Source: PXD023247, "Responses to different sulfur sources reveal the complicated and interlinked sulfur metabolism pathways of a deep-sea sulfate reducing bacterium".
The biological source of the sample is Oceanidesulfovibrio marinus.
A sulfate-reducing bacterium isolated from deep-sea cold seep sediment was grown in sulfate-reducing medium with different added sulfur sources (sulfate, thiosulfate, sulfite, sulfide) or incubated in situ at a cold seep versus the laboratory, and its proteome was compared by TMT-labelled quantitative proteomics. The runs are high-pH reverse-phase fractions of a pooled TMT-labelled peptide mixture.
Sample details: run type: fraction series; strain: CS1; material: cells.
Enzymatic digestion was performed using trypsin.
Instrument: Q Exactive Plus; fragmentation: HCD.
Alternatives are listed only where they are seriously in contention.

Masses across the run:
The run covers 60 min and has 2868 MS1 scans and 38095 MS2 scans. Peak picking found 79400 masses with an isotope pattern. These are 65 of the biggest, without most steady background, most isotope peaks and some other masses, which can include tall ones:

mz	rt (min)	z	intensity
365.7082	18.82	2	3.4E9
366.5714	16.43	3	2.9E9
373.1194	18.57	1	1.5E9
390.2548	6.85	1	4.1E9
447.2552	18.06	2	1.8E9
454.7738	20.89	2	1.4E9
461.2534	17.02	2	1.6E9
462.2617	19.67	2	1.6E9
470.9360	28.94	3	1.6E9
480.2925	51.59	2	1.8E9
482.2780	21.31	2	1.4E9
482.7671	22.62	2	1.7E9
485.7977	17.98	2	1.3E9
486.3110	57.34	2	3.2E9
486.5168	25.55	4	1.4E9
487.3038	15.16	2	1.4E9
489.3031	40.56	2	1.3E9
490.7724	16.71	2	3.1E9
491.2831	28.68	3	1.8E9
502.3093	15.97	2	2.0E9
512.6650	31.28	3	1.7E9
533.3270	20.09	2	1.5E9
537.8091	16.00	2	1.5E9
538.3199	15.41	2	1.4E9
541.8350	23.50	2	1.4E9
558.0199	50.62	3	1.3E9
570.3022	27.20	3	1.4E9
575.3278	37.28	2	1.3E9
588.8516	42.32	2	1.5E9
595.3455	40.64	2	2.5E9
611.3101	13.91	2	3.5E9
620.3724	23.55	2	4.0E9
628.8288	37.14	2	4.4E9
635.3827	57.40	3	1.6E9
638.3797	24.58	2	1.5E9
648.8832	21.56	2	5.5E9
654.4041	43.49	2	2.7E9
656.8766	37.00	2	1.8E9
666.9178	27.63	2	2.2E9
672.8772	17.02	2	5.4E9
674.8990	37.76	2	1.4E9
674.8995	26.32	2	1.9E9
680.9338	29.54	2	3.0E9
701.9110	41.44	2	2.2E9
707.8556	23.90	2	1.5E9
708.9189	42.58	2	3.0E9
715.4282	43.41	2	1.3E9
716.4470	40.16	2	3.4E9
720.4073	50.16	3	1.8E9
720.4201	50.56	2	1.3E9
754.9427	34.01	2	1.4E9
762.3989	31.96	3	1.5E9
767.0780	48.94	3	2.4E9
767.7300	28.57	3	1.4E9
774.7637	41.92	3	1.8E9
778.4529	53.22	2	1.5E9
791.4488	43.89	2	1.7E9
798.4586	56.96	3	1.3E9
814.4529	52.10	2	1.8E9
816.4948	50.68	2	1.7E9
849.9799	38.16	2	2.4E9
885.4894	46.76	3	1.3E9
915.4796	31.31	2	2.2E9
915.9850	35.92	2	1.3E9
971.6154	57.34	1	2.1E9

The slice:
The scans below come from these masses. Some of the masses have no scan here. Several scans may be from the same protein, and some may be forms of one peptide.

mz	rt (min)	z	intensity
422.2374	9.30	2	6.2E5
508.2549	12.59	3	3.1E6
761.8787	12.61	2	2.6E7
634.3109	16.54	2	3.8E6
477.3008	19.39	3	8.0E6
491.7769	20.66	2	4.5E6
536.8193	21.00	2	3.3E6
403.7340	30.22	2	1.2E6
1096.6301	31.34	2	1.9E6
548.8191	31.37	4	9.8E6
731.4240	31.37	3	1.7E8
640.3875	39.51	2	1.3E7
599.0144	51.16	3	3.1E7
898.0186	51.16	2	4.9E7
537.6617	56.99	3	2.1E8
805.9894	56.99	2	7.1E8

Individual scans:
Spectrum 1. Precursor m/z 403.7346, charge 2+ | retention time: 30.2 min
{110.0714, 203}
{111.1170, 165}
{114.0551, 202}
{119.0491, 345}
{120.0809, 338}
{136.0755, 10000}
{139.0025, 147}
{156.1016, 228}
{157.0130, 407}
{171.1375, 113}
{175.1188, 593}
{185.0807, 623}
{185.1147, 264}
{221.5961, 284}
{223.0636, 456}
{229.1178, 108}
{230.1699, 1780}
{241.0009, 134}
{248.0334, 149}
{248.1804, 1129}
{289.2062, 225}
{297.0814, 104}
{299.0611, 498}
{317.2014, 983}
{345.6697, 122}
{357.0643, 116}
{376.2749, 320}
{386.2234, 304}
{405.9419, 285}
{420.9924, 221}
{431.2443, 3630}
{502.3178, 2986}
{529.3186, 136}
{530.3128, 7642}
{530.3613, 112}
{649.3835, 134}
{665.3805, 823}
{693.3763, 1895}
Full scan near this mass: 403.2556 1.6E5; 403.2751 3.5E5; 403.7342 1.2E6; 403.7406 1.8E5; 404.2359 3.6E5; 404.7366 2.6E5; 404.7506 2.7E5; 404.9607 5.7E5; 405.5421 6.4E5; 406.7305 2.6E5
Explained peaks: -
Peptide matches: no reliable match

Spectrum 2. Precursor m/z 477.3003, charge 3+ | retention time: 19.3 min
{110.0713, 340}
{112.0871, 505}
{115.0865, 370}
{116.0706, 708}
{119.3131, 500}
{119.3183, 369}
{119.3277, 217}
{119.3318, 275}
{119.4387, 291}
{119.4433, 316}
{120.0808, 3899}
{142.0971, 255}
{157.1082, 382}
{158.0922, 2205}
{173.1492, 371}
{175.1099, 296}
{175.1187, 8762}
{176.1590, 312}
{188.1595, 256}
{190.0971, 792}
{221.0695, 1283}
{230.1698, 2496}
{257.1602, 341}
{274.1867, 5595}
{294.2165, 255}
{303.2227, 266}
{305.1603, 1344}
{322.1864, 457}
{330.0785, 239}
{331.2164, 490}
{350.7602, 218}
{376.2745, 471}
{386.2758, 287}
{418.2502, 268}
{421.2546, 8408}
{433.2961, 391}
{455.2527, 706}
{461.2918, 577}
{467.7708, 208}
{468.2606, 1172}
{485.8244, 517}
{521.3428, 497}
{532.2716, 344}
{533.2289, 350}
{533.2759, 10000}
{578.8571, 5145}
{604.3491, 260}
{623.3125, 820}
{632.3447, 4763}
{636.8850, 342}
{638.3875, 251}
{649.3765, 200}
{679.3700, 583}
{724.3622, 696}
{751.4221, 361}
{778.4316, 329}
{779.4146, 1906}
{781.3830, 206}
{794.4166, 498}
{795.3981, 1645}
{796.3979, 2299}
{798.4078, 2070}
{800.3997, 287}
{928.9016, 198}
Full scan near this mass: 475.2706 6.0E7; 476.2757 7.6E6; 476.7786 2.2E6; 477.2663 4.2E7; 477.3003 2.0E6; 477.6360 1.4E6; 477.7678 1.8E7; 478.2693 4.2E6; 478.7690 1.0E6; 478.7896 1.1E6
Explained peaks:
y1	175.12
y2	274.19
b1++	294.22
b2++	350.76
b3++	386.28
b6++	485.82
b7++	521.34
b8++	578.86
y1-H2O	157.11
y1-NH3	158.09
y2-NH3	257.16
immonium R-NH3	112.09
whole tag	230.17
Peptide matches: {"(+229.16)-K(+229.16)LAGAAADVR": "leaning"}

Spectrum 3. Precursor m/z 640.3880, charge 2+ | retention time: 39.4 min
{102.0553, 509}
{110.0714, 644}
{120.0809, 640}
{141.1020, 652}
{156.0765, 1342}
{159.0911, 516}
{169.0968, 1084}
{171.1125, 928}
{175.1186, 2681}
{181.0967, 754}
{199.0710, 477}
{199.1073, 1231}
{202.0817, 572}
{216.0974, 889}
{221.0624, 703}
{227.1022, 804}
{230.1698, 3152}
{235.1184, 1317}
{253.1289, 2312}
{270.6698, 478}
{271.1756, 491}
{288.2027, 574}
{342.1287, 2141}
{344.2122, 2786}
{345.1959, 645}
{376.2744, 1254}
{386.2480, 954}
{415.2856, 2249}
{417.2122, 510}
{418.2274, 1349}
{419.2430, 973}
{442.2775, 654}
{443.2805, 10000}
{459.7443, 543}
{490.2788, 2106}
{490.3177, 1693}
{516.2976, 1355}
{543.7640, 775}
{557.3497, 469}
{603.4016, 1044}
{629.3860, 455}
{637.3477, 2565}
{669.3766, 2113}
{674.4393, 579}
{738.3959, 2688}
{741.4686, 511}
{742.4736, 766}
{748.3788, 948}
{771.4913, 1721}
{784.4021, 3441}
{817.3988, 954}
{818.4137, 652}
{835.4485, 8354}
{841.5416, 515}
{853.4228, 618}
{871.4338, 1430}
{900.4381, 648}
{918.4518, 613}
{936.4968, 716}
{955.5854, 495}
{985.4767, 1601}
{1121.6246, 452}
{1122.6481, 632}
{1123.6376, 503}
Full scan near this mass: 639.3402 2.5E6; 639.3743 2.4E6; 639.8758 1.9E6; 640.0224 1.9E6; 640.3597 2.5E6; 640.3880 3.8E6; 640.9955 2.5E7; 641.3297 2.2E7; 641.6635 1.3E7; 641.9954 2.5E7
Explained peaks:
y1	376.27
y2-H2O	415.29
immonium E	102.06
immonium F	120.08
whole tag	230.17
Peptide matches: {"(+229.16)-ELEVFGK(+229.16)": "tentative"}
Likely also present: (+229.16)-NVPEDSNTPTFAMLR, 3+, precursor 641.00. Ions: y1 175.12, y2 288.20, y3 419.24, b2 443.28, y4 490.28, y5 637.35, b4 669.38, y6 738.40, b5 784.40, y7 835.45, b6 871.43, y8 936.50, b7 985.48

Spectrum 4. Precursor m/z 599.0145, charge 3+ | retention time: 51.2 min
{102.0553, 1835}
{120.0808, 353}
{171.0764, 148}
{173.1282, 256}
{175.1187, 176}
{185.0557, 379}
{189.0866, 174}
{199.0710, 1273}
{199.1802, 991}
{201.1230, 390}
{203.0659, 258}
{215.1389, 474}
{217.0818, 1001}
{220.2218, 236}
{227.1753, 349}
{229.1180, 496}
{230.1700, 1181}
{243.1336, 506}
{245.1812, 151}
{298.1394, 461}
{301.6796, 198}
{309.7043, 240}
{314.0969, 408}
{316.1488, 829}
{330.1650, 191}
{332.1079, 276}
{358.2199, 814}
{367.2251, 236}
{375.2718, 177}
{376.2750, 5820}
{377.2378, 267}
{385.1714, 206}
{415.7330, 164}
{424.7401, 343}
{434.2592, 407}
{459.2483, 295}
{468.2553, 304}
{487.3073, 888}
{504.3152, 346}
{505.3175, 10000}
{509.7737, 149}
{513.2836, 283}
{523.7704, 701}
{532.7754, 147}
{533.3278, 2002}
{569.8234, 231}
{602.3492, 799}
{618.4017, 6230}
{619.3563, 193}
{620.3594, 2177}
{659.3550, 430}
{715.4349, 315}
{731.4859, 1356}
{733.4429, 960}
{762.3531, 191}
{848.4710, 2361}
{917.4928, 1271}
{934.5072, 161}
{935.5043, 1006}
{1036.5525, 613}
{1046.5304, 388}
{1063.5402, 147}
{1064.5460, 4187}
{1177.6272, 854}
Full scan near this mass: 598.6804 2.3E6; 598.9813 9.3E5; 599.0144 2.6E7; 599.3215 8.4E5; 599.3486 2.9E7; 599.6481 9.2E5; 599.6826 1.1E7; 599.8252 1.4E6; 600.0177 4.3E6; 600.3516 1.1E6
Explained peaks:
y1	376.28
y2	505.32
y3	618.40
y3++	309.70
y4	731.49
b1	377.24
b2	434.26
b3	533.33
b4	620.36
b5	733.44
b6	848.47
b7	935.50
b8	1064.55
b9	1177.63
y2-H2O	487.31
b4-H2O	602.35
b5-H2O	715.43
b7-H2O	917.49
b8-H2O	1046.53
a8	1036.55
internal-SL-CO	173.13
internal-DS-H2O	185.06
internal-SE-CO	189.09
internal-SE-H2O	199.07
internal-LL-CO	199.18
internal-SL	201.12
internal-DS	203.07
internal-EL-CO	215.14
internal-SE	217.08
internal-LL	227.18
internal-LD	229.12
internal-EL	243.13
internal-SLD-H2O	298.14
internal-DSE-H2O	314.10
internal-SLD	316.15
internal-SEL	330.17
internal-DSE	332.11
immonium E	102.06
immonium F	120.08
whole tag	230.17
Peptide matches: {"(+229.16)-FGVSLDSELLEK(+229.16)": "confident"}

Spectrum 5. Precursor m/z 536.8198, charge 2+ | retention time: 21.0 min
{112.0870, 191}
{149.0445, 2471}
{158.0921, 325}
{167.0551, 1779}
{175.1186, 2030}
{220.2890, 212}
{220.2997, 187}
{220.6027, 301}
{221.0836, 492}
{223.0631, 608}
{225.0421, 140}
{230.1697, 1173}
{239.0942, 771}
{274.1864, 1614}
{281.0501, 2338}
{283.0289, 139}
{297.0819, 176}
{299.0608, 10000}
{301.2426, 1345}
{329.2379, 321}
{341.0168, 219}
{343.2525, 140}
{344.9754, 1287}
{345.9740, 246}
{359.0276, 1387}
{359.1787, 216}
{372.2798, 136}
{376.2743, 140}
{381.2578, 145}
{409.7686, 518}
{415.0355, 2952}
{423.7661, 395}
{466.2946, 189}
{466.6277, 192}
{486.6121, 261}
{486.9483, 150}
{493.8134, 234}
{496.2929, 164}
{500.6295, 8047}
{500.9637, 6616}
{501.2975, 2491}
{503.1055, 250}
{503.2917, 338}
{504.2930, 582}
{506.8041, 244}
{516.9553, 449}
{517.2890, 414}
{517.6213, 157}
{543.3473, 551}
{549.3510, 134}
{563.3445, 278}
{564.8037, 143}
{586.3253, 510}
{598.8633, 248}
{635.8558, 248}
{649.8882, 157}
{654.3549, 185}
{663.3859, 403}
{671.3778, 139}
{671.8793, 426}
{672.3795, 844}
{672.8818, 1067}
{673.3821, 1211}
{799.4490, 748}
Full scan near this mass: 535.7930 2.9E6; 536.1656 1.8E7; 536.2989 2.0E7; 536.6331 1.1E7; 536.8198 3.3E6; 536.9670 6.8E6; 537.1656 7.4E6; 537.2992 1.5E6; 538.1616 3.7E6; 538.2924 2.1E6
Explained peaks: -
Peptide matches: unidentified

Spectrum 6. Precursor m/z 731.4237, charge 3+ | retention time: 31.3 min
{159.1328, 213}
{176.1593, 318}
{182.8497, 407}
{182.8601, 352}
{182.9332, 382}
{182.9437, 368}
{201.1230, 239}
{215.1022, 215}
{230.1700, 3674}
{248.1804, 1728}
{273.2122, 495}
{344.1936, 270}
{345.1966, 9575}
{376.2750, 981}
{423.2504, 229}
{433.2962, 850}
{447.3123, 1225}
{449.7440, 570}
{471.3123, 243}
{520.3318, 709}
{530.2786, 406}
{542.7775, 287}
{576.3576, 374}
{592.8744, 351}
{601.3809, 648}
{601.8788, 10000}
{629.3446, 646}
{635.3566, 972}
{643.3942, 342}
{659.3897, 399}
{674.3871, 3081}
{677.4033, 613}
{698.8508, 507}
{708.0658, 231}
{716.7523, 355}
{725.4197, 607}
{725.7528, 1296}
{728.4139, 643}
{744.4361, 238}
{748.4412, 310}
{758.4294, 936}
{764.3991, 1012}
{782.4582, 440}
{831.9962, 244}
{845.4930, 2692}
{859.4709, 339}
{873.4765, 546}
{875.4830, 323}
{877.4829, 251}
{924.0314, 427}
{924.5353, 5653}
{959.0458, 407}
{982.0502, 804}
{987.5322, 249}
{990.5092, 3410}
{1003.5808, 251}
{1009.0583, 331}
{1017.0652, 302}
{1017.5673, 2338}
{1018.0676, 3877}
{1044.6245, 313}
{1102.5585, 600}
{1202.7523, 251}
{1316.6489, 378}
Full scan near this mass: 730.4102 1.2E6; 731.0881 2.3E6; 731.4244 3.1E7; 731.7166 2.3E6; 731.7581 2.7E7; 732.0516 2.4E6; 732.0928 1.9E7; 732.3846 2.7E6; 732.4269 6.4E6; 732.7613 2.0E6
Explained peaks:
y1	376.28
y2	447.31
y3	576.36
y4	677.40
y5	748.44
y6	845.49
y6++	423.25
y7	1202.75
y7++	601.88
y8++	659.39
y10++	782.46
y11++	832.00
y13++	924.54
b1	345.20
b3	530.28
b4	629.34
b5	728.41
b6	875.48
b7	990.51
b8++	674.39
b10++	758.43
b12++	873.48
y7-H2O++	592.87
parent-H2O+++	725.42
parent-NH3+++	725.75
whole tag	230.17
Peptide matches: {"(+229.16)-N(+0.98)GQVVFDK(+229.16)PATEAK(+229.16)": "confident"}

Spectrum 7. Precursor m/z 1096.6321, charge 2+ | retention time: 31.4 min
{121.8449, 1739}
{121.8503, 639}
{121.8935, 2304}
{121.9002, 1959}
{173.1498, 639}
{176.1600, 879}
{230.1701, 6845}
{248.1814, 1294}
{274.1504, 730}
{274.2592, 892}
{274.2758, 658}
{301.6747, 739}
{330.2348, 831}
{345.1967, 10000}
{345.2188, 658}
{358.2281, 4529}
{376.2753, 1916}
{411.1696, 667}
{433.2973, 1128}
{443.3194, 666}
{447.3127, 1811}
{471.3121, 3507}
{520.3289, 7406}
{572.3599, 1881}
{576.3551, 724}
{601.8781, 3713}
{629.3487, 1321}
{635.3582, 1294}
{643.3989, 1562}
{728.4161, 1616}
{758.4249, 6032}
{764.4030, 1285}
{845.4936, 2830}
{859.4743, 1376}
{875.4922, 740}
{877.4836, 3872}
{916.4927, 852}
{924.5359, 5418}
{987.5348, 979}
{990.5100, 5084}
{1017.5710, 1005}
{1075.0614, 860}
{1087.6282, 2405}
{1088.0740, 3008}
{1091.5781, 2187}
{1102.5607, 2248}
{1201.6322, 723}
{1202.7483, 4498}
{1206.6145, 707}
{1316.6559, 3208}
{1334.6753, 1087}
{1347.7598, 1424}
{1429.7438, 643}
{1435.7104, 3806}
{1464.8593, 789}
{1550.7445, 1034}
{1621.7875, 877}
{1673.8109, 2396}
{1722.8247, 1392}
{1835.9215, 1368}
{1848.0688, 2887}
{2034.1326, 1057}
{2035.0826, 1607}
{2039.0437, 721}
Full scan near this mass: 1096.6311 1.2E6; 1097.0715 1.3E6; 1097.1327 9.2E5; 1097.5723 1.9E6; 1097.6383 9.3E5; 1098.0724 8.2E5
The same neutral mass as scan 6, in a different charge state and at about the same time. Recurring here: that scan's b10++, y1, y2, y3, y6, y7, y7++ and y13++.
Explained peaks:
y1	376.28
y2	447.31
y3	576.36
y6	845.49
y7	1202.75
y7++	601.88
y9	1464.86
y13	1848.07
y13++	924.54
b1	345.20
b4	629.35
b5	728.42
b6	875.49
b7	990.51
b8	1347.76
b10++	758.42
parent-H2O++	1087.63
whole tag	230.17
Peptide matches: {"(+229.16)-N(+0.98)GQVVFDK(+229.16)PATEAK(+229.16)": "confident"}

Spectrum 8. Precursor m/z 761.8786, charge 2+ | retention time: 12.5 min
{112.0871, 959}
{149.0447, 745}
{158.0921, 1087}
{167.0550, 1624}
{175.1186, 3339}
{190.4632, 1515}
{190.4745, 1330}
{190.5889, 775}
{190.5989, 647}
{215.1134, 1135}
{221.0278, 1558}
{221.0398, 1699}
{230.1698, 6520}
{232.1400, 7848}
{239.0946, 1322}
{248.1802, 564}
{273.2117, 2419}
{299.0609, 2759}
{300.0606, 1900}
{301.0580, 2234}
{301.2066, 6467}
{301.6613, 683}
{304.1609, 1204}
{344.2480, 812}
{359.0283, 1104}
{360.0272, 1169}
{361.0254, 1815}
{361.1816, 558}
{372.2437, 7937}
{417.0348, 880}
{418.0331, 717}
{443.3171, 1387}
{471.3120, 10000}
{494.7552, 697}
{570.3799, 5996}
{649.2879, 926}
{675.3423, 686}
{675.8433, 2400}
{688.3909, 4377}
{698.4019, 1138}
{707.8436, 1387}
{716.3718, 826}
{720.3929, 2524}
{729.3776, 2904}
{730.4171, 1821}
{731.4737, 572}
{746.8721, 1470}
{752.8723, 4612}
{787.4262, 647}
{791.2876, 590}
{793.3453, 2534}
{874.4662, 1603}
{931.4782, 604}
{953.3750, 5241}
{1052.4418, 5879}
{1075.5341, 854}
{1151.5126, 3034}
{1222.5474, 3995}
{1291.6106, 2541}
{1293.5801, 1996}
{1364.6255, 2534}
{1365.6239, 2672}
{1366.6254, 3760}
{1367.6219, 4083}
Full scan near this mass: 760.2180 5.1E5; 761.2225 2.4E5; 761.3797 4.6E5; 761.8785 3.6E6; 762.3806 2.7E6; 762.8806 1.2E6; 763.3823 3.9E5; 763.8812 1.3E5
Explained peaks:
y1	175.12
y2	232.14
y3	361.18
y7	649.29
y9	793.35
y10	953.38
y11	1052.44
y12	1151.51
y13	1222.55
b1	301.21
b2	372.24
b3	471.31
b4	570.38
b5	730.42
b6	787.43
b7	874.47
b8	931.48
b10	1075.53
b12	1291.61
y1-NH3	158.09
y2-NH3	215.11
a1	273.21
a2	344.25
a3	443.32
parent-H2O++	752.87
immonium R-NH3	112.09
whole tag	230.17
Peptide matches: {"(+229.16)-AAVVC(+57.02)GSGGSSEGR": "confident"}

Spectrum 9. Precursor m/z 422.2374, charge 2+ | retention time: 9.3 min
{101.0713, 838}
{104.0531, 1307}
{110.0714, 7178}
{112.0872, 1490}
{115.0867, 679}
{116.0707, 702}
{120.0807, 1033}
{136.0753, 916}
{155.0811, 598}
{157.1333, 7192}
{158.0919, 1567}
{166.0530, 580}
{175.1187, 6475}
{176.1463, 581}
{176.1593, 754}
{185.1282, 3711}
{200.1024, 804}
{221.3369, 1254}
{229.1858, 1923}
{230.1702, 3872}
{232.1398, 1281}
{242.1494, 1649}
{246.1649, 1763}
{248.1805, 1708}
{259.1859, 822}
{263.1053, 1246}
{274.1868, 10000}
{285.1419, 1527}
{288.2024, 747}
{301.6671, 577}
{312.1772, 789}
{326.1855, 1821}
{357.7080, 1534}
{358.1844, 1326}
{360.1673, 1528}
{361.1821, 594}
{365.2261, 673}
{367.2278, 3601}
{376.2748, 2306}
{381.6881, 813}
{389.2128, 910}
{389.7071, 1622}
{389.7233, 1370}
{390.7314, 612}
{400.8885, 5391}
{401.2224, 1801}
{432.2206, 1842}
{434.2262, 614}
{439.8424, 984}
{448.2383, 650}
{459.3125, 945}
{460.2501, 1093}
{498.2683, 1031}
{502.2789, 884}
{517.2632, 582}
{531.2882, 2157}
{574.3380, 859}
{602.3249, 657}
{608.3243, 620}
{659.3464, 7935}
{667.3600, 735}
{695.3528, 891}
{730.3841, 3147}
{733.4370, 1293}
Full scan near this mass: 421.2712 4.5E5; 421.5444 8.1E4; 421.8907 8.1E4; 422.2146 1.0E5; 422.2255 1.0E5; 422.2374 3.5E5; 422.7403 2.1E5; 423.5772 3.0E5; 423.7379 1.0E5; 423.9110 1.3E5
Explained peaks:
y1	175.12
y2	274.19
y3	389.21
y4	460.25
y5	531.29
y6	602.32
y6++	301.67
y7	659.35
y8	730.38
b2	185.13
b3	242.15
y1-NH3	158.09
a2	157.13
internal-AGA	200.10
immonium R-NH3	112.09
Peptide matches: {"LAGAAADVR": "confident"}

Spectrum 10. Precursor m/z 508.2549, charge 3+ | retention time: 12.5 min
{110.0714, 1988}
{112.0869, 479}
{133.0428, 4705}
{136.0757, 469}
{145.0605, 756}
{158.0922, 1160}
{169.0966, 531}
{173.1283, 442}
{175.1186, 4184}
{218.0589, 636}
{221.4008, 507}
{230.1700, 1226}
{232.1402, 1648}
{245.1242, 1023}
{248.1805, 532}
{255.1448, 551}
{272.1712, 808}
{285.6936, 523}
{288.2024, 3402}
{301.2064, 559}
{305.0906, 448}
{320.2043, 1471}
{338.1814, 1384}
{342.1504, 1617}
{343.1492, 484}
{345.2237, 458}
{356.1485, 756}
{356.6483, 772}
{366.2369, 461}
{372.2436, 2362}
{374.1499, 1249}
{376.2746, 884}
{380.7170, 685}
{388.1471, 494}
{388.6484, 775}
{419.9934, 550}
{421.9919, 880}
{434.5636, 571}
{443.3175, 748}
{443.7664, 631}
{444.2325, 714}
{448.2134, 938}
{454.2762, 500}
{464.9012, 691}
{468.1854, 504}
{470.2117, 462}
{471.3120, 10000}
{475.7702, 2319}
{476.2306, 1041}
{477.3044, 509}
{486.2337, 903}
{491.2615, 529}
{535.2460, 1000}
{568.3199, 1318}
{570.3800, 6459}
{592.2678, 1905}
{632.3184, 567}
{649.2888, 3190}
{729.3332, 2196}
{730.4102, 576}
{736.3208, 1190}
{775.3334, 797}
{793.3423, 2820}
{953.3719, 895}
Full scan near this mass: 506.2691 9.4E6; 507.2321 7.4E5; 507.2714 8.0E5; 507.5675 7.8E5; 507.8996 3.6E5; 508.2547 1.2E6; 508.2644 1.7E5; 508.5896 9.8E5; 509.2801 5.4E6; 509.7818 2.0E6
The same neutral mass as scan 8, at another charge and at about the same time. Shared peaks include scan 8's b3, b4, b5, y1, y2, y7, y9 and y10.
Explained peaks:
y1	175.12
y2	232.14
y4	448.21
y5	535.25
y6	592.27
y7	649.29
y8	736.32
y9	793.34
y10	953.37
b1	301.21
b2	372.24
b3	471.31
b4	570.38
b5	730.41
y1-NH3	158.09
y9-H2O	775.33
y10-H2O++	468.19
a3	443.32
internal-GS	145.06
internal-C(+57.02)G	218.06
internal-C(+57.02)GS	305.09
immonium R-NH3	112.09
immonium C(cam)	133.04
whole tag	230.17
Peptide matches: {"(+229.16)-AAVVC(+57.02)GSGGSSEGR": "confident"}

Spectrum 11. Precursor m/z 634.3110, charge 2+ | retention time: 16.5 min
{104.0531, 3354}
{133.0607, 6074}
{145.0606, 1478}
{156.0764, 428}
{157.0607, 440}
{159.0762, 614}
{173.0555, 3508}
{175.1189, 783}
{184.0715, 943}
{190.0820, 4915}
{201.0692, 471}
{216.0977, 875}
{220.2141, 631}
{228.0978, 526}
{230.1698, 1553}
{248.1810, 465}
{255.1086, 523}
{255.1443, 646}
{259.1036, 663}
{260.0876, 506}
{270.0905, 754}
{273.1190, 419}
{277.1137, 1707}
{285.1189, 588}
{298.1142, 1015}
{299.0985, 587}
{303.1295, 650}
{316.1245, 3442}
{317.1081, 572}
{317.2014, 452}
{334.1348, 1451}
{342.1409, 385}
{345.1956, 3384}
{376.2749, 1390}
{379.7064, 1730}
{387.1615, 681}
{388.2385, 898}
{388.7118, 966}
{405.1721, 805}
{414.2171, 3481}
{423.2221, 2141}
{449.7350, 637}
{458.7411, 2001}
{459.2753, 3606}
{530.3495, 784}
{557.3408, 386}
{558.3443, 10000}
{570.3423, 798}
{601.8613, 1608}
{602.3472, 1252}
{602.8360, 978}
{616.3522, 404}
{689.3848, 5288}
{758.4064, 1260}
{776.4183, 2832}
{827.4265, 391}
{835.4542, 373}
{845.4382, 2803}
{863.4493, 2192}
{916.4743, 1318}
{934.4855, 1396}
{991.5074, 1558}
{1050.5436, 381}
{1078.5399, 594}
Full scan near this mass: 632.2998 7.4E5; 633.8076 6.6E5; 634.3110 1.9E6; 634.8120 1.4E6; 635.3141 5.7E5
Explained peaks:
y1	133.06
y2	190.08
y3	277.11
y4	334.13
y5	405.17
b1	317.20
b2	388.24
b3	459.28
b4	558.34
b5	689.38
b6	776.42
b7	863.45
b8	934.49
b9	991.51
b10	1078.54
y2-NH3	173.06
y3-H2O	259.10
y3-NH3	260.09
y4-H2O	316.12
y4-NH3	317.11
y5-H2O	387.16
b6-H2O	758.41
b7-H2O	845.44
b8-H2O	916.47
a4	530.35
a7	835.45
a10	1050.54
internal-GS	145.06
internal-SA	159.08
internal-SAG	216.10
internal-AGSG	273.12
internal-SSAG	303.13
immonium M	104.05
whole tag	230.17
Peptide matches: {"(+229.16)-SAAVMSSAGSGN": "confident"}

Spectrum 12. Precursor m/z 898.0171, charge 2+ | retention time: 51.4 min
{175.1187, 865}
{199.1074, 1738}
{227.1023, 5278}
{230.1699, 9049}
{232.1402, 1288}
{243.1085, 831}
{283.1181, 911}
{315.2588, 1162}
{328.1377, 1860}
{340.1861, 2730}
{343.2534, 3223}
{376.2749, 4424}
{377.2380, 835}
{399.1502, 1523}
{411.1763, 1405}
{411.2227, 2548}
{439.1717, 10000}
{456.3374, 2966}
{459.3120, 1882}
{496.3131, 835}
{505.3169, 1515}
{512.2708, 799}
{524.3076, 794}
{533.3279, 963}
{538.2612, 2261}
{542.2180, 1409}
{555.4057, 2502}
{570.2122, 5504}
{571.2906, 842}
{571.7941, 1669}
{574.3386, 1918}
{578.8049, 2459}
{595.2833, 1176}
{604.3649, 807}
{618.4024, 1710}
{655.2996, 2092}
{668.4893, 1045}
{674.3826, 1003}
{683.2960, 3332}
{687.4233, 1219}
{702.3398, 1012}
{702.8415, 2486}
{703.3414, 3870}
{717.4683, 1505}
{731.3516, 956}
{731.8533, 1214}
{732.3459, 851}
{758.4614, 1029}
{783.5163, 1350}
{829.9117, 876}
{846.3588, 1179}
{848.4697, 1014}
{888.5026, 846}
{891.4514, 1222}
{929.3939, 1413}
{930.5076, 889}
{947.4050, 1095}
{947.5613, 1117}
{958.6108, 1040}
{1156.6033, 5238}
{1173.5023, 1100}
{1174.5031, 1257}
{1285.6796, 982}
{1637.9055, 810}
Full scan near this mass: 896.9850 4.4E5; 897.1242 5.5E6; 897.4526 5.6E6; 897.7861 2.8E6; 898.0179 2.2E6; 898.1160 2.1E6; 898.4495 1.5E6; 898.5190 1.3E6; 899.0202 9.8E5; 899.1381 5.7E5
Same neutral mass as scan 4, in a different charge state and at about the same time. Shared peaks include scan 4's b1, b3, b6, y1, y2 and y3.
Explained peaks:
y1	376.27
y2	505.32
y3	618.40
y6	947.56
b1	377.24
b3	533.33
b6	848.47
whole tag	230.17
Peptide matches: {"(+229.16)-FGVSLDSELLEK(+229.16)": "fairly confident"}

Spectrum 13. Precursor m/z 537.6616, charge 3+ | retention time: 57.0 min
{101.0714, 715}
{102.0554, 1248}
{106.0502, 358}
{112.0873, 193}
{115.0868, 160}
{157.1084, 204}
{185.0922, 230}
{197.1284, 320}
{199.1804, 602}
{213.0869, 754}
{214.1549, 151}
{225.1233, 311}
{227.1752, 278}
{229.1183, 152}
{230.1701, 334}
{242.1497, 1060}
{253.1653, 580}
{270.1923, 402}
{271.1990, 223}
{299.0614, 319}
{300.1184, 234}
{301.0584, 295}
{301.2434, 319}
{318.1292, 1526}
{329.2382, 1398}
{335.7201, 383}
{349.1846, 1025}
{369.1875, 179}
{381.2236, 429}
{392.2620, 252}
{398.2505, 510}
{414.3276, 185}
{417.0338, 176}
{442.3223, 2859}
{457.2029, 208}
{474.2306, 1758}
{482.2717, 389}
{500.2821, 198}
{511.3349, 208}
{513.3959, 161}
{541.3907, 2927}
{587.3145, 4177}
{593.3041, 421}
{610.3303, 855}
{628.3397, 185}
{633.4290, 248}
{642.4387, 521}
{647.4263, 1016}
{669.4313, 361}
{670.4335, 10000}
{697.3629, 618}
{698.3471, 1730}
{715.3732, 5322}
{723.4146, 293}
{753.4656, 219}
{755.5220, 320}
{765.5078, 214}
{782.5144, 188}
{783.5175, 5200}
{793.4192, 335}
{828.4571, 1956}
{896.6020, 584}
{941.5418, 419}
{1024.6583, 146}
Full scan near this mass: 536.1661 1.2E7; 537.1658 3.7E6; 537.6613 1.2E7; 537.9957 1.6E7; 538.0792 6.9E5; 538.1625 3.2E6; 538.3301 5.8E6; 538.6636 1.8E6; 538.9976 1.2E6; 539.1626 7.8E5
Explained peaks:
y1	106.05
y3	318.13
y4	474.23
y5	587.31
y6	715.37
y7	828.46
y8	941.54
b1	329.24
b2	442.32
b3	541.39
b4	670.43
b5	783.52
b6	896.60
b7	1024.66
b9++	647.43
b11++	753.47
y3-H2O	300.12
y4-NH3	457.20
y6-H2O	697.36
y6-NH3	698.35
y6-H2O++	349.18
b5-H2O	765.51
a1	301.24
a2	414.33
a3	513.40
a4	642.44
a5	755.52
internal-PD-CO	185.09
internal-LL-CO	199.18
internal-PD	213.09
internal-LQ-CO	214.15
internal-LL	227.18
internal-VE	229.12
internal-LQ	242.15
internal-LR	270.19
internal-RPD	369.19
internal-QLR	398.25
internal-LRPD	482.27
internal-LQLR	511.33
immonium Q	101.07
immonium E	102.06
immonium R-NH3	112.09
whole tag	230.17
Peptide matches: {"(+229.16)-VIVELLQLRPDS": "confident"}

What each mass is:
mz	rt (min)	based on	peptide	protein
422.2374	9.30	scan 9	LAGAAADVR	UPF0597 protein DQK91_02560 (A0A6P1ZM22)
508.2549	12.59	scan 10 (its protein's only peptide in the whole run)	(+229.16)-AAVVC(+57.02)GSGGSSEGR	trpD (rests on one peptide)
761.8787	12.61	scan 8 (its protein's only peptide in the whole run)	(+229.16)-AAVVC(+57.02)GSGGSSEGR	trpD (rests on one peptide)
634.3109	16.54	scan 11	(+229.16)-SAAVMSSAGSGN	UPF0597 protein DQK91_02560 (A0A6P1ZM22)
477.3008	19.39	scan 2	(+229.16)-K(+229.16)LAGAAADVR (uncertain)	UPF0597 protein DQK91_02560 (A0A6P1ZM22), if the peptide is right
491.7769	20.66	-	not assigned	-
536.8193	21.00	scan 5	not assigned	-
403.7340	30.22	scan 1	not assigned	-
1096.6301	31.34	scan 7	(+229.16)-N(+0.98)GQVVFDK(+229.16)PATEAK(+229.16)	UPF0597 protein DQK91_02560 (A0A6P1ZM22)
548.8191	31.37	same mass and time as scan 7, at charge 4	(+229.16)-N(+0.98)GQVVFDK(+229.16)PATEAK(+229.16)	UPF0597 protein DQK91_02560 (A0A6P1ZM22)
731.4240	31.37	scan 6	(+229.16)-N(+0.98)GQVVFDK(+229.16)PATEAK(+229.16)	UPF0597 protein DQK91_02560 (A0A6P1ZM22)
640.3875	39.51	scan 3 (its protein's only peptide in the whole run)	(+229.16)-ELEVFGK(+229.16) (uncertain)	prsK, if the peptide is right (rests on one peptide)
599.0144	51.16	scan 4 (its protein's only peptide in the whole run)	(+229.16)-FGVSLDSELLEK(+229.16)	nikR (rests on one peptide)
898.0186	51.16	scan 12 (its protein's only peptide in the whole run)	(+229.16)-FGVSLDSELLEK(+229.16)	nikR (rests on one peptide)
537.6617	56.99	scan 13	(+229.16)-VIVELLQLRPDS	UPF0597 protein DQK91_02560 (A0A6P1ZM22)
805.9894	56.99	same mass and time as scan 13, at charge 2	(+229.16)-VIVELLQLRPDS	UPF0597 protein DQK91_02560 (A0A6P1ZM22)

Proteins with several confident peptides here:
- Scans 6, 7, 9, 11 and 13: 4 peptides of UPF0597 protein DQK91_02560 (DQK91_02560, A0A6P1ZM22). These scans cover residues 148-161, 239-247, 252-263 and 415-426 of its 426 residues. Scan 2 may belong here too.